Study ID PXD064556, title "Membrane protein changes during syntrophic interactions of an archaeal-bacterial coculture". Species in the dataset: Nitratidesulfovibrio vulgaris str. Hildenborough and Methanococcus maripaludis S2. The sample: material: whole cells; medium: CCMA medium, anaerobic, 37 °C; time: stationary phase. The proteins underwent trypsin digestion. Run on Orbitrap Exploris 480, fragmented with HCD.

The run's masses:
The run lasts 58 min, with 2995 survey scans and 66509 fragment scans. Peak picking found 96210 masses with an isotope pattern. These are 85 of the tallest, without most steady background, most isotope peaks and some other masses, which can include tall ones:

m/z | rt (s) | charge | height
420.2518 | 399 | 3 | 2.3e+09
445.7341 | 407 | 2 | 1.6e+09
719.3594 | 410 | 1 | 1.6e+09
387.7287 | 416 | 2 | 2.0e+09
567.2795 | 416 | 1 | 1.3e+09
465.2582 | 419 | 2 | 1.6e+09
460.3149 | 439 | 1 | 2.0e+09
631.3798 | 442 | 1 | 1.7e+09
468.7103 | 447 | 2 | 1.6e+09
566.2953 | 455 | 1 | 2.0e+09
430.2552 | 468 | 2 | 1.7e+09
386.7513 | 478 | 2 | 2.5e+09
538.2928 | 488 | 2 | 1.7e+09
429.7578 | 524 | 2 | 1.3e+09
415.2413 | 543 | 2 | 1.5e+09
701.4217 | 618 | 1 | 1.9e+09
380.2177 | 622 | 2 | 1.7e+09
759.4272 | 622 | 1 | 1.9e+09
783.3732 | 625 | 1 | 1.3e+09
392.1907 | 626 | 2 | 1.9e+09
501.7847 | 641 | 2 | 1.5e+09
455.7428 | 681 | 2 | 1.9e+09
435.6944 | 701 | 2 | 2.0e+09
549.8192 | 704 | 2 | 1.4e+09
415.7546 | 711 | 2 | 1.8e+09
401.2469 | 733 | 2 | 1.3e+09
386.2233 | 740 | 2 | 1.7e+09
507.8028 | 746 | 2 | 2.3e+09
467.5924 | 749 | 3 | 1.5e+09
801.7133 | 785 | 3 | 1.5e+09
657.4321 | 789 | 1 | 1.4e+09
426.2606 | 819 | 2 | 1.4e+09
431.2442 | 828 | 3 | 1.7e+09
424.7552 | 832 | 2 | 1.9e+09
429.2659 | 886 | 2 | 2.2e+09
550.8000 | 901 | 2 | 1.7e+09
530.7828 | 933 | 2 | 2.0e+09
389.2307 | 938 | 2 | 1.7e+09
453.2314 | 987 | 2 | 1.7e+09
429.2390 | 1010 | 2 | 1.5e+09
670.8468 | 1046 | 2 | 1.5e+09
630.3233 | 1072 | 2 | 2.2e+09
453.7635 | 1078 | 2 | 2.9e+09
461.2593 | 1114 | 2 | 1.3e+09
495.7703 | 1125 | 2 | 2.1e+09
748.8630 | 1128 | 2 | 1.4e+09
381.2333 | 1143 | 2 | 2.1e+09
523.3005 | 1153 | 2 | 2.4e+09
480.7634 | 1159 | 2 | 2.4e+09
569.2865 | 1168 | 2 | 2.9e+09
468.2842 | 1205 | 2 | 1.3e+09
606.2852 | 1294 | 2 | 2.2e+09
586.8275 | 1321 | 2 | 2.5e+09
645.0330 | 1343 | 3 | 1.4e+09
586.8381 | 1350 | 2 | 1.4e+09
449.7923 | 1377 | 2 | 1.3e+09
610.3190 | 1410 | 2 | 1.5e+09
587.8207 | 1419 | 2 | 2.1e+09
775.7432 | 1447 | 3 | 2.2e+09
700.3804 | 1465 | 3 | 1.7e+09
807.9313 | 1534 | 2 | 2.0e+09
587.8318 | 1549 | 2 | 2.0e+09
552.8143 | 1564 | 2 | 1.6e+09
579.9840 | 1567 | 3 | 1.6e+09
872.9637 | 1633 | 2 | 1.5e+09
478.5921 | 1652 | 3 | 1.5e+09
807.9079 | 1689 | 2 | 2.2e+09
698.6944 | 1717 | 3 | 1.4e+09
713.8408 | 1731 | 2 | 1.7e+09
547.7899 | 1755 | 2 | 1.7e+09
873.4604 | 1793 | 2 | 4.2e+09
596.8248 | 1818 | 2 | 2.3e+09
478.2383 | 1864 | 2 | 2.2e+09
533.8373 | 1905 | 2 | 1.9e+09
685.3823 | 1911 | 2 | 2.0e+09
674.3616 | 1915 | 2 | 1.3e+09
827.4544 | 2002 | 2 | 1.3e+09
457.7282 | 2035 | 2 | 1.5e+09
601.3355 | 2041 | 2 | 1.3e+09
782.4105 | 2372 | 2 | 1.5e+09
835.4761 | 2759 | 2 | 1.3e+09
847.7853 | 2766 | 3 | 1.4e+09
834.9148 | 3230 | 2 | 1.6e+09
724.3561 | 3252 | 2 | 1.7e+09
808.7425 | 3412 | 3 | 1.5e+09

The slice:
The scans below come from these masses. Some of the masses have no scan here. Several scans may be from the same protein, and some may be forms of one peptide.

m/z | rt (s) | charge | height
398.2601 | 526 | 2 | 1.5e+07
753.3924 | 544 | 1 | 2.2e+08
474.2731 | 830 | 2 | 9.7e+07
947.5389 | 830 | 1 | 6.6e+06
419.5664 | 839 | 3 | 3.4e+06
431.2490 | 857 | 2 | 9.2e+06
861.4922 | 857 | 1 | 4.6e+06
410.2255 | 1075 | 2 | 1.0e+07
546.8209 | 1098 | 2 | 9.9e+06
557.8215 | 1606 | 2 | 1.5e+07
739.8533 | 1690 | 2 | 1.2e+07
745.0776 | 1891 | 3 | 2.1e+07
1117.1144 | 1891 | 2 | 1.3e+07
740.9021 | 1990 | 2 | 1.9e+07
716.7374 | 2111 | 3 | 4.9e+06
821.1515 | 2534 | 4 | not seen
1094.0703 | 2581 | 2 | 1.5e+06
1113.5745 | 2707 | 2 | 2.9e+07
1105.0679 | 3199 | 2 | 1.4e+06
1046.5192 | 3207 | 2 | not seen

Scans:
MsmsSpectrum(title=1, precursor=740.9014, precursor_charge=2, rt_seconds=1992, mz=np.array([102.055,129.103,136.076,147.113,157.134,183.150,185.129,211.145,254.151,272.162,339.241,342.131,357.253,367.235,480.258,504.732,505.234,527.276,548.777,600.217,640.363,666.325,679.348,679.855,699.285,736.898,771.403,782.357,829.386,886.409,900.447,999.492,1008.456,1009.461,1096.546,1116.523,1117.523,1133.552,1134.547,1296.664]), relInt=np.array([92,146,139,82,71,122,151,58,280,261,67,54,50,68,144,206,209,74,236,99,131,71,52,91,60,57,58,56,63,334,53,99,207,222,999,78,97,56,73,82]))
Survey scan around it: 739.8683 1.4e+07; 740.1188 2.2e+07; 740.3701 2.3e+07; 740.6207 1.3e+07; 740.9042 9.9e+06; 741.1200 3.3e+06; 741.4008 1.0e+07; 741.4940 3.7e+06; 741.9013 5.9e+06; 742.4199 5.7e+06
Possible peptides:
#1 IASLPIGYADGFTR [very high, 99%]
Source protein: Alanine racemase (alr, Q6LX41, Methanococcus maripaludis)
Labelled peaks:
| m/z | ion |
|---|---|
| 136.08 | Imm-Y |
| 157.13 | a2+ |
| 183.15 | LP-CO internal |
| 185.13 | b2+ |
| 211.15 | LP internal |
| 254.15 | b3-H2O+ |
| 272.16 | b3+ |
| 367.24 | b4-H2O+ |
| 480.26 | y4+ |
| 548.78 | y10++ |
| 666.33 | y6+ |
| 829.39 | y7+ |
| 886.41 | y8+ |
| 999.49 | y9+ |
| 1096.55 | y10+ |
| 1296.66 | y12+ |
Looks chimeric with: RAPMAIMESEKIIYSEVPEDEEVYK (4+, m/z 739.87): y1+ 147.11, b5+ 527.28, b6+ 640.36, b7+ 771.40, y6+ 782.36, b8+ 900.45, y8+ 1008.46, b10+ 1116.52

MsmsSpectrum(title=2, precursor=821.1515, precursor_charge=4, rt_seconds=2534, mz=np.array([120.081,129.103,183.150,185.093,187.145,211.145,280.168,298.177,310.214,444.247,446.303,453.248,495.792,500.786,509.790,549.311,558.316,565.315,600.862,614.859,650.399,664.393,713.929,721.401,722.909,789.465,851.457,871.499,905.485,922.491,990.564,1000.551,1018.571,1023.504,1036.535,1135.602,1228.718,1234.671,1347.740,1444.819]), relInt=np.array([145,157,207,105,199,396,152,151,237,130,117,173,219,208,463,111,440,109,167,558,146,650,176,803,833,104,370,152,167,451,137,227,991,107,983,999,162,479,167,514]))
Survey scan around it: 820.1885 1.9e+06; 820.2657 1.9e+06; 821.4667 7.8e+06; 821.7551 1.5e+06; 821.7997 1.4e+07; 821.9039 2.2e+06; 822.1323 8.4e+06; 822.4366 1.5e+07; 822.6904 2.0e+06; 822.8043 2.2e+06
Possible peptides: no peptide assigned
A peptide near this m/z would explain some peaks: GHKIEGVPSLPLVVNAEFESLVK (3+, m/z 821.47): b7+ 721.40, y7+ 851.46, b9+ 905.49, y8+ 922.49, b10+ 1018.57, y9+ 1036.54, y10+ 1135.60, y11+ 1234.67

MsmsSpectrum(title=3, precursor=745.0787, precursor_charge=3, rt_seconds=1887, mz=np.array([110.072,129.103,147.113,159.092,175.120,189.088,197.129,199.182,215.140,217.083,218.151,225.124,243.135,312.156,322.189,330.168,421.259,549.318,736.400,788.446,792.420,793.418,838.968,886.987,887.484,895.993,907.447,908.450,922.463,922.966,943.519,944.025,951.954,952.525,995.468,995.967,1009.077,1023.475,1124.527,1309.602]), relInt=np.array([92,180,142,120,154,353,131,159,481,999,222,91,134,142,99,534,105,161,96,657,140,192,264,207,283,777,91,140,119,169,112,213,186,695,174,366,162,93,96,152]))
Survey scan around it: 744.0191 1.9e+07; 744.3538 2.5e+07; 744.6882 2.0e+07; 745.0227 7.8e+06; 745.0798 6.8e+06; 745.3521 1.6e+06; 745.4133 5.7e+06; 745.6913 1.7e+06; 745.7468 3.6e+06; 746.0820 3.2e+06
Possible peptides:
#1 SEILNTPIVVVRDDTYTVAK [high, 90%]
Source protein: Cobyrinic acid a,c-diamide synthase family protein (DVU_1438, Q72C46, Nitratidesulfovibrio vulgaris)
Labelled peaks:
| m/z | ion |
|---|---|
| 129.10 | y1-H2O+ |
| 147.11 | y1+ |
| 189.09 | a2+ |
| 217.08 | b2+ |
| 218.15 | y2+ |
| 312.16 | b3-H2O+ |
| 330.17 | b3+ |
| 788.45 | y14++ |
| 838.97 | y15++ |
| 886.99 | y16-H2O++ |
| 887.48 | y16-NH3++ |
| 895.99 | y16++ |
| 943.52 | y17-H2O++ |
| 944.03 | y17-NH3++ |
| 952.53 | y17++ |
| 1009.08 | y18++ |
Looks chimeric with: ELSPMQHVGQTDDGWQVFR (3+, m/z 744.02): y1+ 175.12, b2+ 243.14, y2+ 322.19, y3+ 421.26, y4+ 549.32, y6+ 792.42, y7+ 907.45

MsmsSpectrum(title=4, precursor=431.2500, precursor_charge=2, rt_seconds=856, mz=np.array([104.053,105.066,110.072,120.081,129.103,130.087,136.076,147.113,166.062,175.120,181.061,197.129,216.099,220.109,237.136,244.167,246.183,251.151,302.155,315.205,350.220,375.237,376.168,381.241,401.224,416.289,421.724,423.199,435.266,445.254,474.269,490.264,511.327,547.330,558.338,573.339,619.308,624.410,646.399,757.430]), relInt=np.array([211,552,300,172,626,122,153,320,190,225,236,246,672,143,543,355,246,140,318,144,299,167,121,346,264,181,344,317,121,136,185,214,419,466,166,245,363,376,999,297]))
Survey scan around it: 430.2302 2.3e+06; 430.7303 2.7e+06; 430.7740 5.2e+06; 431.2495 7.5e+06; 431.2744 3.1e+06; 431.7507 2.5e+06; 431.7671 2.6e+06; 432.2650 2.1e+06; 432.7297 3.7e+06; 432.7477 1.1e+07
Possible peptides:
#1 SQVMAVVK [very high, 99%]
Source protein: Alanine racemase (alr, Q6LX41, Methanococcus maripaludis)
Labelled peaks:
| m/z | ion |
|---|---|
| 104.05 | Imm-M |
| 129.10 | y1-H2O+ |
| 130.09 | y1-NH3+ |
| 147.11 | y1+ |
| 216.10 | b2+ |
| 246.18 | y2+ |
| 302.16 | VMA internal |
| 401.22 | VMAV internal |
| 416.29 | y4+ |
| 547.33 | y5+ |
| 646.40 | y6+ |
| 757.43 | y7-NH3+ |
Looks chimeric with: VHLPVAPK (2+, m/z 430.77): b2+ 237.14, y2+ 244.17, y3+ 315.21, b3+ 350.22, y5+ 511.33, y6+ 624.41

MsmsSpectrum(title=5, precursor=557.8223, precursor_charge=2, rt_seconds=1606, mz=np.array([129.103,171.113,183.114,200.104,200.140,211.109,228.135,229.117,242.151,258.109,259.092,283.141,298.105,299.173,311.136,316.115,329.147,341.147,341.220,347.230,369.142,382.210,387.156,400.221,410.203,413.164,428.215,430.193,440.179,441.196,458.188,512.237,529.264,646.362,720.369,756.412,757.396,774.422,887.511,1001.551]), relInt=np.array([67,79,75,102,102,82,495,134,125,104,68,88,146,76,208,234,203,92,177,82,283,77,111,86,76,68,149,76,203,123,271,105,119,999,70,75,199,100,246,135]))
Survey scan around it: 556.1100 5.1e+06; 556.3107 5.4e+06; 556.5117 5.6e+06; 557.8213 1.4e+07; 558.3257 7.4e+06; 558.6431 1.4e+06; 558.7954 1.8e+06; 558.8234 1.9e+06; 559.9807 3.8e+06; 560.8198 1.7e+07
Possible peptides:
#1 INLQPAMSLK [very high, 99%]
Source protein: Alanine racemase (alr, Q6LX41, Methanococcus maripaludis)
Labelled peaks:
| m/z | ion |
|---|---|
| 129.10 | y1-H2O+ |
| 200.14 | a2+ |
| 211.11 | b2-NH3+ |
| 228.14 | b2+ |
| 242.15 | LQ internal |
| 341.22 | b3+ |
| 347.23 | y3+ |
| 646.36 | y6+ |
| 756.41 | y7-H2O+ |
| 757.40 | y7-NH3+ |
| 774.42 | y7+ |
| 887.51 | y8+ |
| 1001.55 | y9+ |

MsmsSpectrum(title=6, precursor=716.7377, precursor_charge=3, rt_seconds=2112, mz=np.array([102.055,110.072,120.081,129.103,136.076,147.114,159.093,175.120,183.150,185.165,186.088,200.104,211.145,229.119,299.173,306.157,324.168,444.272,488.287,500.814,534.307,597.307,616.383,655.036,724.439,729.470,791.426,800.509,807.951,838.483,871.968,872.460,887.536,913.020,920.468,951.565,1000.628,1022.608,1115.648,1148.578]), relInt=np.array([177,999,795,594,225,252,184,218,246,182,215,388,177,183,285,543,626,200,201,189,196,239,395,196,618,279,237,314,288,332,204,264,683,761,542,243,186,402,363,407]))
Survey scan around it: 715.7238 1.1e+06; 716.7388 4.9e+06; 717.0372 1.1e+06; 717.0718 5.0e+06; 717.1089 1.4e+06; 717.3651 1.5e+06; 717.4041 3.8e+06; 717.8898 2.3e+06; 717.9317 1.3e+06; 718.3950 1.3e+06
Possible peptides:
#1 VSHPIWAEIDLSAIKNNIK [very high, 99%]
Source protein: Alanine racemase (alr, Q6LX41, Methanococcus maripaludis)
Labelled peaks:
| m/z | ion |
|---|---|
| 102.06 | Imm-E |
| 110.07 | Imm-H |
| 129.10 | y1-H2O+ |
| 147.11 | y1+ |
| 159.09 | Imm-W |
| 183.15 | PI-CO internal |
| 211.15 | PI internal |
| 229.12 | ID internal |
| 306.16 | b3-H2O+ |
| 324.17 | b3+ |
| 444.27 | y8++ |
| 488.29 | y4+ |
| 500.81 | y9++ |
| 534.31 | b5+ |
| 597.31 | PIWAE internal |
| 616.38 | y5+ |
| 729.47 | y6+ |
| 791.43 | b7+ |
| 800.51 | y7+ |
| 807.95 | y14++ |
| 887.54 | y8+ |
| 913.02 | y16++ |
| 920.47 | b8+ |
| 1000.63 | y9+ |
| 1115.65 | y10+ |
| 1148.58 | b10+ |

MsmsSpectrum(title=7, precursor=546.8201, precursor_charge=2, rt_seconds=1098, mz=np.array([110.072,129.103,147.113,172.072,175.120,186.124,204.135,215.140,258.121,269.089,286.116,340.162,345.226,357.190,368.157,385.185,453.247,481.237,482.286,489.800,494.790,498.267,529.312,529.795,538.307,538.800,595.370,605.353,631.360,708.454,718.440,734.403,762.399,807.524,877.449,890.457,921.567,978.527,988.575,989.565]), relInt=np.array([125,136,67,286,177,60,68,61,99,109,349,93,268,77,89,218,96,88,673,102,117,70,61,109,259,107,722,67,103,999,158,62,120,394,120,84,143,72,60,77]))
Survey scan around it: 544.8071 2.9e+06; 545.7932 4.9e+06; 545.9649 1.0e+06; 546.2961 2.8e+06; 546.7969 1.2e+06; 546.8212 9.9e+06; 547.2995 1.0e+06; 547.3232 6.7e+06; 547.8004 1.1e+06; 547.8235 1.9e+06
Possible peptides:
#1 NGNVLIHGLR [very high, 99%]
Source protein: Alanine racemase (alr, Q6LX41, Methanococcus maripaludis)
Labelled peaks:
| m/z | ion |
|---|---|
| 110.07 | Imm-H |
| 172.07 | b2+ |
| 175.12 | y1+ |
| 258.12 | a3+ |
| 269.09 | b3-NH3+ |
| 286.12 | b3+ |
| 345.23 | y3+ |
| 357.19 | a4+ |
| 368.16 | b4-NH3+ |
| 385.19 | b4+ |
| 482.29 | y4+ |
| 489.80 | y9++ |
| 498.27 | b5+ |
| 538.31 | prec-NH3++ |
| 595.37 | y5+ |
| 708.45 | y6+ |
| 807.52 | y7+ |
| 921.57 | y8+ |

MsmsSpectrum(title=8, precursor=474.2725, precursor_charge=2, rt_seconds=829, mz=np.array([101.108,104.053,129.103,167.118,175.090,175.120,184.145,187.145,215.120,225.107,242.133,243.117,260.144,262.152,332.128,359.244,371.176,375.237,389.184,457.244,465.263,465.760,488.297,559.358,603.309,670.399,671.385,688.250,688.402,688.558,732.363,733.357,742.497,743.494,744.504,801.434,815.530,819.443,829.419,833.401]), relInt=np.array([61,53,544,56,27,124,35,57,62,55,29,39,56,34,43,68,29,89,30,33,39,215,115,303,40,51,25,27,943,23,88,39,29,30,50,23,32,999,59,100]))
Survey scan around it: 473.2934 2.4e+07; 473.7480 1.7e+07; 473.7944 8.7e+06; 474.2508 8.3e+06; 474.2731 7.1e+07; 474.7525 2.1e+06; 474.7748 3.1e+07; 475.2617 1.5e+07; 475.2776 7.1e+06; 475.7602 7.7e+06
Possible peptides:
#1 KMEAILSR [very high, 99%]
Source protein: Cobyrinic acid a,c-diamide synthase family protein (DVU_1438, Q72C46, Nitratidesulfovibrio vulgaris)
Labelled peaks:
| m/z | ion |
|---|---|
| 101.11 | a1+ |
| 104.05 | Imm-M |
| 175.12 | y1+ |
| 242.13 | b2-H2O+ |
| 243.12 | b2-NH3+ |
| 260.14 | b2+ |
| 262.15 | y2+ |
| 332.13 | MEA internal |
| 371.18 | b3-H2O+ |
| 375.24 | y3+ |
| 389.18 | b3+ |
| 465.26 | prec-H2O++ |
| 465.76 | prec-NH3++ |
| 559.36 | y5+ |
| 688.40 | y6+ |
| 801.43 | y7-H2O+ |
| 819.44 | y7+ |

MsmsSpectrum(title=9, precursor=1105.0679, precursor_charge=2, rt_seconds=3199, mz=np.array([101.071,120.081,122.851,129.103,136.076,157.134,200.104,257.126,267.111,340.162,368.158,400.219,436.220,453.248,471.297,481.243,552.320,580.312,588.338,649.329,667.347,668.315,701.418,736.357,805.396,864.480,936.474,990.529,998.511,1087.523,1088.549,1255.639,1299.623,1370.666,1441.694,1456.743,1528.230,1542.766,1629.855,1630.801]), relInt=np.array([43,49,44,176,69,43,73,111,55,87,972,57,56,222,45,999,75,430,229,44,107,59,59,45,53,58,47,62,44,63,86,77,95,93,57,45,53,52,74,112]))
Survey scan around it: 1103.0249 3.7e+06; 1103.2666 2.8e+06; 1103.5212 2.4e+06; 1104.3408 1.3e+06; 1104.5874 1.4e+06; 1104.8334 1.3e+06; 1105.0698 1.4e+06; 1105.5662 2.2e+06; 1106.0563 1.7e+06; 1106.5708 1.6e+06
Possible peptides:
#1 [Gln->pyro-Glu]-QGAQLVSSSIDFEYIKEAAGL [high, 90%]
Source protein: Cobyrinic acid a,c-diamide synthase family protein (DVU_1438, Q72C46, Nitratidesulfovibrio vulgaris)
Labelled peaks:
| m/z | ion |
|---|---|
| 101.07 | Imm-Q |
| 120.08 | Imm-F |
| 136.08 | Imm-Y |
| 200.10 | AQ internal |
| 257.13 | GAQ internal |
| 340.16 | a4+ |
| 368.16 | b4+ |
| 400.22 | KEAA internal |
| 453.25 | a5+ |
| 481.24 | b5+ |
| 552.32 | a6+ |
| 580.31 | b6+ |
| 588.34 | y6+ |
| 649.33 | b7-H2O+ |
| 667.35 | b7+ |
| 701.42 | y7+ |
| 736.36 | b8-H2O+ |
| 864.48 | y8+ |
| 936.47 | b10-H2O+ |
| 1255.64 | y11+ |
| 1542.77 | y14+ |

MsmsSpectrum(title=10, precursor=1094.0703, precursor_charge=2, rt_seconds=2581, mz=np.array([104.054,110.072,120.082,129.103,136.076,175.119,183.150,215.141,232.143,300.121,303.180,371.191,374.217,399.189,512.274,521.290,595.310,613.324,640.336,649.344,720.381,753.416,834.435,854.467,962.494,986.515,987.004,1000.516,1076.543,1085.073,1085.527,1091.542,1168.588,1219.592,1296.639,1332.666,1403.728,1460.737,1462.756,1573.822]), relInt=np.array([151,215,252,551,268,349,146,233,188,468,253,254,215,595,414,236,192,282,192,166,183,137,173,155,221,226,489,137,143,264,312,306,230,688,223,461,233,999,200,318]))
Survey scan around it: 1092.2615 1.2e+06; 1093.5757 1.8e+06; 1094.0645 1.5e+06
Possible peptides: no peptide assigned
A peptide near this m/z would explain some peaks: LTPSDVIGAIQEQNAQFAAGR (2+, m/z 1093.57): y1+ 175.12, y2+ 232.14, y3+ 303.18, y4+ 374.22, b6+ 613.32, y6+ 649.34, y7+ 720.38, b9+ 854.47, y12+ 1332.67

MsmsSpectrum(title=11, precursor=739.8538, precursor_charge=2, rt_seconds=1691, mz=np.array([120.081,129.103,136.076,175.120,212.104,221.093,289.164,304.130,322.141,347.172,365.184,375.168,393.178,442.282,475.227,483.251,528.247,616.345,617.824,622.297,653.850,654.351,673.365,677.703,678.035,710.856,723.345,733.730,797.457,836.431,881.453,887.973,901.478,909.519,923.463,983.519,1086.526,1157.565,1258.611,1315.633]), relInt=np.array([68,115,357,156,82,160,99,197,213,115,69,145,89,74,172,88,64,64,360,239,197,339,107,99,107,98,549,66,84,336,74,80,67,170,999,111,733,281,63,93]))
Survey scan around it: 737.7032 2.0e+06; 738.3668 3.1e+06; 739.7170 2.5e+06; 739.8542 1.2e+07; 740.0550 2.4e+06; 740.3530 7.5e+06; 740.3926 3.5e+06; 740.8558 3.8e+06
Possible peptides:
#1 YGTAYSLTFGENR [very high, 99%]
Source protein: Uncharacterized protein (DVU_2269, Q729T0, Nitratidesulfovibrio vulgaris)
Labelled peaks:
| m/z | ion |
|---|---|
| 120.08 | Imm-F |
| 136.08 | Imm-Y |
| 175.12 | y1+ |
| 221.09 | b2+ |
| 289.16 | y2+ |
| 304.13 | b3-H2O+ |
| 322.14 | b3+ |
| 365.18 | a4+ |
| 375.17 | b4-H2O+ |
| 393.18 | b4+ |
| 475.23 | y4+ |
| 622.30 | y5+ |
| 723.35 | y6+ |
| 836.43 | y7+ |
| 923.46 | y8+ |
| 1086.53 | y9+ |
| 1157.57 | y10+ |
| 1258.61 | y11+ |
| 1315.63 | y12+ |

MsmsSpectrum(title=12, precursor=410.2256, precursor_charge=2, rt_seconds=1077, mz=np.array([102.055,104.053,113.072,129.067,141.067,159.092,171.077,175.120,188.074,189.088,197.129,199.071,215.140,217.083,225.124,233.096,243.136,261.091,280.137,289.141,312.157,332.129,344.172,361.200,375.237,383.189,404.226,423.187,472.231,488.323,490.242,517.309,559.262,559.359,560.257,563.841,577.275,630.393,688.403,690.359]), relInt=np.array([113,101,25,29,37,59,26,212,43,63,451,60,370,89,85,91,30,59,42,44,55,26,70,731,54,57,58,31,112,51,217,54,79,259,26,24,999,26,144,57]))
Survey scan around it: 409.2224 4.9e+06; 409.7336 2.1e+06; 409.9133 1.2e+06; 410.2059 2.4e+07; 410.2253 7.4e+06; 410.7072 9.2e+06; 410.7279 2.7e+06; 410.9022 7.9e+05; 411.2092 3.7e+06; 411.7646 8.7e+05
Against scan 8, this peptide measures about 128.09 Da lighter. The peaks in common include scan 8's y1+, y3+, y5+ and y6+. Shifted by that mass: scan 8's b3+ to 261.09 (b2+ here).
Possible peptides:
#1 MEAILSR [very high, 99%]
Source protein: Cobyrinic acid a,c-diamide synthase family protein (DVU_1438, Q72C46, Nitratidesulfovibrio vulgaris)
Labelled peaks:
| m/z | ion |
|---|---|
| 102.06 | Imm-E |
| 104.05 | Imm-M |
| 175.12 | y1+ |
| 233.10 | a2+ |
| 261.09 | b2+ |
| 332.13 | b3+ |
| 375.24 | y3+ |
| 488.32 | y4+ |
| 559.36 | y5+ |
| 688.40 | y6+ |

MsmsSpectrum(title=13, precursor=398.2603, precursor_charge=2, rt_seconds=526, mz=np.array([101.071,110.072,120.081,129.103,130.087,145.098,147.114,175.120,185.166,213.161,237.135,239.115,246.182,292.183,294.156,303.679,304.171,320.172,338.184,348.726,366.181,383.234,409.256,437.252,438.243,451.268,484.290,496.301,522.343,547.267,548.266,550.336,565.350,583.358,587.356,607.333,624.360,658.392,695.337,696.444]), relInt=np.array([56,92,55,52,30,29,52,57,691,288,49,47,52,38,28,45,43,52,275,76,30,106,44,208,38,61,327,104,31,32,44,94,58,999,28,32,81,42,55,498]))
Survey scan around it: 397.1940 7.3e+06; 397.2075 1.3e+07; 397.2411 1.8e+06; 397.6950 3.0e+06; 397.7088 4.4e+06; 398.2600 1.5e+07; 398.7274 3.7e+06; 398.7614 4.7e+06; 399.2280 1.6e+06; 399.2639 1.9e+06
Possible peptides:
#1 VLVTHVK [low, 50%]
#2 VIVTHVK [low, 50%]
The sequence fits with Ile and with Leu.
Source protein: Alanine racemase (alr, Q6LX41, Methanococcus maripaludis)
Labelled peaks (first sequence):
| m/z | ion |
|---|---|
| 110.07 | Imm-H |
| 129.10 | y1-H2O+ |
| 130.09 | y1-NH3+ |
| 147.11 | y1+ |
| 185.17 | a2+ |
| 213.16 | b2+ |
| 237.14 | HV internal |
| 239.12 | TH internal |
| 246.18 | y2+ |
| 292.18 | y5++ |
| 320.17 | VTH-H2O internal |
| 338.18 | VTH internal |
| 348.73 | y6++ |
| 437.25 | VTHV internal |
| 451.27 | LVTH internal |
| 484.29 | y4+ |
| 522.34 | a5+ |
| 550.34 | b5+ |
| 565.35 | y5-H2O+ |
| 583.36 | y5+ |
| 696.44 | y6+ |

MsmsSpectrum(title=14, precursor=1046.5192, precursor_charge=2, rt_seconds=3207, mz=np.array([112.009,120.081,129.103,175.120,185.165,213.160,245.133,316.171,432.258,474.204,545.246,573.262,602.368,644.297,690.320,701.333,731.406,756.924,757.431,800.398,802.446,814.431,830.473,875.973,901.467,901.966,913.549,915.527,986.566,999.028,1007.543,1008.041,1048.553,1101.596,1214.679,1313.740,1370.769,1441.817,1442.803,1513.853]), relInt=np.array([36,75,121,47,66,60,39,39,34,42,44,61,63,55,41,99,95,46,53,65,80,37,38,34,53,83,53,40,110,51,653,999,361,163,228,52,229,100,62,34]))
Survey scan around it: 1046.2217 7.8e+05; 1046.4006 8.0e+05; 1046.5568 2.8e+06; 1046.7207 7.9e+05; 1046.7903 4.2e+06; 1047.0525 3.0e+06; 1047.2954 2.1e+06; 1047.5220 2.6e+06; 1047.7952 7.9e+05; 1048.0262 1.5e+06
Possible peptides: unknown

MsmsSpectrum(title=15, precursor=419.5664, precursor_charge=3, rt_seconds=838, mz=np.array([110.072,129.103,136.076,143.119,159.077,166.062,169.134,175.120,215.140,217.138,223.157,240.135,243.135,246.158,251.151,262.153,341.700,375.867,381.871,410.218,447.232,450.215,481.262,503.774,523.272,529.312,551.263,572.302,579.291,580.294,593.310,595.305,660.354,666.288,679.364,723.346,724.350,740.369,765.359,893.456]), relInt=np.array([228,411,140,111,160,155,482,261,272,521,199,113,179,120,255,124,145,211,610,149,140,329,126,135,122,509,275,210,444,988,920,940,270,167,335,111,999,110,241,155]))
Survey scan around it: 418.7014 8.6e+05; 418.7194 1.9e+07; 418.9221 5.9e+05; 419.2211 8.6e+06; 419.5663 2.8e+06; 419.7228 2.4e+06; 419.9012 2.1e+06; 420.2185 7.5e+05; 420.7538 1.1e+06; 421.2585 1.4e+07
Possible peptides:
#1 IHIKVDTGMSR [very high, 99%]
Source protein: Alanine racemase (alr, Q6LX41, Methanococcus maripaludis)
Labelled peaks:
| m/z | ion |
|---|---|
| 110.07 | Imm-H |
| 175.12 | y1+ |
| 223.16 | a2+ |
| 251.15 | b2+ |
| 262.15 | y2+ |
| 381.87 | y10+++ |
| 447.23 | y8++ |
| 450.22 | y4+ |
| 503.77 | y9++ |
| 551.26 | y5+ |
| 572.30 | y10++ |
| 666.29 | y6+ |
| 765.36 | y7+ |
| 893.46 | y8+ |

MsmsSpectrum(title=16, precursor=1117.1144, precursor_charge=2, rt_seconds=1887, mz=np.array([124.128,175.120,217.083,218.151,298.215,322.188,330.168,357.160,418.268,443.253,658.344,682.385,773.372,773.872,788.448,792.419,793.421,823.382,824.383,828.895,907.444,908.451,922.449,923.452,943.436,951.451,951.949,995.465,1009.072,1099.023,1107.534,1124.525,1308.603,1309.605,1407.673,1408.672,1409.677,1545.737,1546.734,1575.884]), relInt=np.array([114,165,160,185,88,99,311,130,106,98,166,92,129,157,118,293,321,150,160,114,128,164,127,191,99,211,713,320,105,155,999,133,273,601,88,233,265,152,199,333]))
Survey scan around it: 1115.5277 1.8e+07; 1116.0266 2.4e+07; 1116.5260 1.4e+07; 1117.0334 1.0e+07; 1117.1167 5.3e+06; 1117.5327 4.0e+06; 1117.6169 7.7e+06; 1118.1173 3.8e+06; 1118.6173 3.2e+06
Same neutral mass as scan 3, at another charge and at about the same time. The peaks in common include scan 3's b2+, b3+, y2+, y14++ and y18++.
Possible peptides:
#1 SEILNTPIVVVRDDTYTVAK [high, 90%]
Source protein: Cobyrinic acid a,c-diamide synthase family protein (DVU_1438, Q72C46, Nitratidesulfovibrio vulgaris)
Labelled peaks:
| m/z | ion |
|---|---|
| 217.08 | b2+ |
| 218.15 | y2+ |
| 330.17 | b3+ |
| 418.27 | y4+ |
| 443.25 | b4+ |
| 658.34 | b6+ |
| 682.39 | y6+ |
| 788.45 | y14++ |
| 1009.07 | y18++ |
| 1575.88 | y14+ |
Looks chimeric with: ELSPMQHVGQTDDGWQVFR (2+, m/z 1115.53): y1+ 175.12, y2+ 322.19, y6+ 792.42, b7+ 823.38, y7+ 907.44, b8+ 922.45, b10+ 1107.53, y11+ 1308.60, y12+ 1407.67

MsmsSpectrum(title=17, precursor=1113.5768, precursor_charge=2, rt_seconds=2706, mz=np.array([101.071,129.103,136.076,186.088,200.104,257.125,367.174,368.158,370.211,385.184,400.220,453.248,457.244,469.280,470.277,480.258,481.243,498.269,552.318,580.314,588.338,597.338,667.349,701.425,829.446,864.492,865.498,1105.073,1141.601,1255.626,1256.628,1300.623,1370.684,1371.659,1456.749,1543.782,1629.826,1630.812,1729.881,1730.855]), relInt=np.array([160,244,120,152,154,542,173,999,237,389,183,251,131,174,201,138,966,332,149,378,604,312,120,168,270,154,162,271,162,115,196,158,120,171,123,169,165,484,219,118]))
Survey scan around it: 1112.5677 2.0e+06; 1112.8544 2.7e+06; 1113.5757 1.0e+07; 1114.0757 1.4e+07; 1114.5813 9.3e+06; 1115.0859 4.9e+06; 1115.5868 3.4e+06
Compared with scan 9, the neutral mass is about 17.02 Da heavier. Shared peaks include that scan's y6+, y7+, y8+ and y11+. Moved by the same mass: scan 9's b4+ to 385.18, b5+ to 498.27, b6+ to 597.34.
Possible peptides:
#1 QGAQLVSSSIDFEYIKEAAGL [high, 90%]
Source protein: Cobyrinic acid a,c-diamide synthase family protein (DVU_1438, Q72C46, Nitratidesulfovibrio vulgaris)
Labelled peaks:
| m/z | ion |
|---|---|
| 101.07 | a1+ |
| 136.08 | Imm-Y |
| 186.09 | b2+ |
| 200.10 | AQ internal |
| 257.13 | b3+ |
| 367.17 | b4-H2O+ |
| 368.16 | b4-NH3+ |
| 370.21 | GAQL internal |
| 385.18 | b4+ |
| 400.22 | KEAA internal |
| 470.28 | a5+ |
| 480.26 | b5-H2O+ |
| 481.24 | b5-NH3+ |
| 498.27 | b5+ |
| 580.31 | b6-NH3+ |
| 588.34 | y6+ |
| 597.34 | b6+ |
| 667.35 | b7-NH3+ |
| 701.43 | y7+ |
| 864.49 | y8+ |
| 865.50 | y8+ isotope |
| 1255.63 | y11+ |

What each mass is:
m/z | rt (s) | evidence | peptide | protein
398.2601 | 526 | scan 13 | VLVTHVK (I or L uncertain) | alr
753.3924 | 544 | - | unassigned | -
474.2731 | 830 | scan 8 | KMEAILSR | Cobyrinic acid a,c-diamide synthase family protein (Q72C46)
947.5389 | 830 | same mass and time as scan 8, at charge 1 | KMEAILSR | Cobyrinic acid a,c-diamide synthase family protein (Q72C46)
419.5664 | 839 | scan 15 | IHIKVDTGMSR | alr
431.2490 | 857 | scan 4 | SQVMAVVK | alr
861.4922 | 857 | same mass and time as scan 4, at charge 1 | SQVMAVVK | alr
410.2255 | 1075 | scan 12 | MEAILSR | Cobyrinic acid a,c-diamide synthase family protein (Q72C46)
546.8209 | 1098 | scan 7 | NGNVLIHGLR | alr
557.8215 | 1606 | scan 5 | INLQPAMSLK | alr
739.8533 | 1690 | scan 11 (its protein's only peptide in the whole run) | YGTAYSLTFGENR | Uncharacterized protein (Q729T0) (rests on one peptide)
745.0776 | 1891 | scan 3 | SEILNTPIVVVRDDTYTVAK | Cobyrinic acid a,c-diamide synthase family protein (Q72C46)
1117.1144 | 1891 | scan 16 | SEILNTPIVVVRDDTYTVAK | Cobyrinic acid a,c-diamide synthase family protein (Q72C46)
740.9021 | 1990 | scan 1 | IASLPIGYADGFTR | alr
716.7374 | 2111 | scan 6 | VSHPIWAEIDLSAIKNNIK | alr
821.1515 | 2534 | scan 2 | unassigned | -
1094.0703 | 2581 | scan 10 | unassigned | -
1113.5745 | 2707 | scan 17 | QGAQLVSSSIDFEYIKEAAGL | Cobyrinic acid a,c-diamide synthase family protein (Q72C46)
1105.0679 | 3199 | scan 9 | [Gln->pyro-Glu]-QGAQLVSSSIDFEYIKEAAGL | Cobyrinic acid a,c-diamide synthase family protein (Q72C46)
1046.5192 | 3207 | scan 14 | unassigned | -

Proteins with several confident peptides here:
- Scans 1, 4, 5, 6, 7, 13 and 15: 7 peptides of Alanine racemase (alr, Q6LX41, Methanococcus maripaludis). These scans cover residues 2-20, 30-37, 125-135, 240-256, 278-291 and 295-304 of its 373 residues.
- Scans 3, 8, 9, 12, 16 and 17: 4 peptides of Cobyrinic acid a,c-diamide synthase family protein (DVU_1438, Q72C46, Nitratidesulfovibrio vulgaris). These scans cover residues 296-323 and 334-354 of its 354 residues.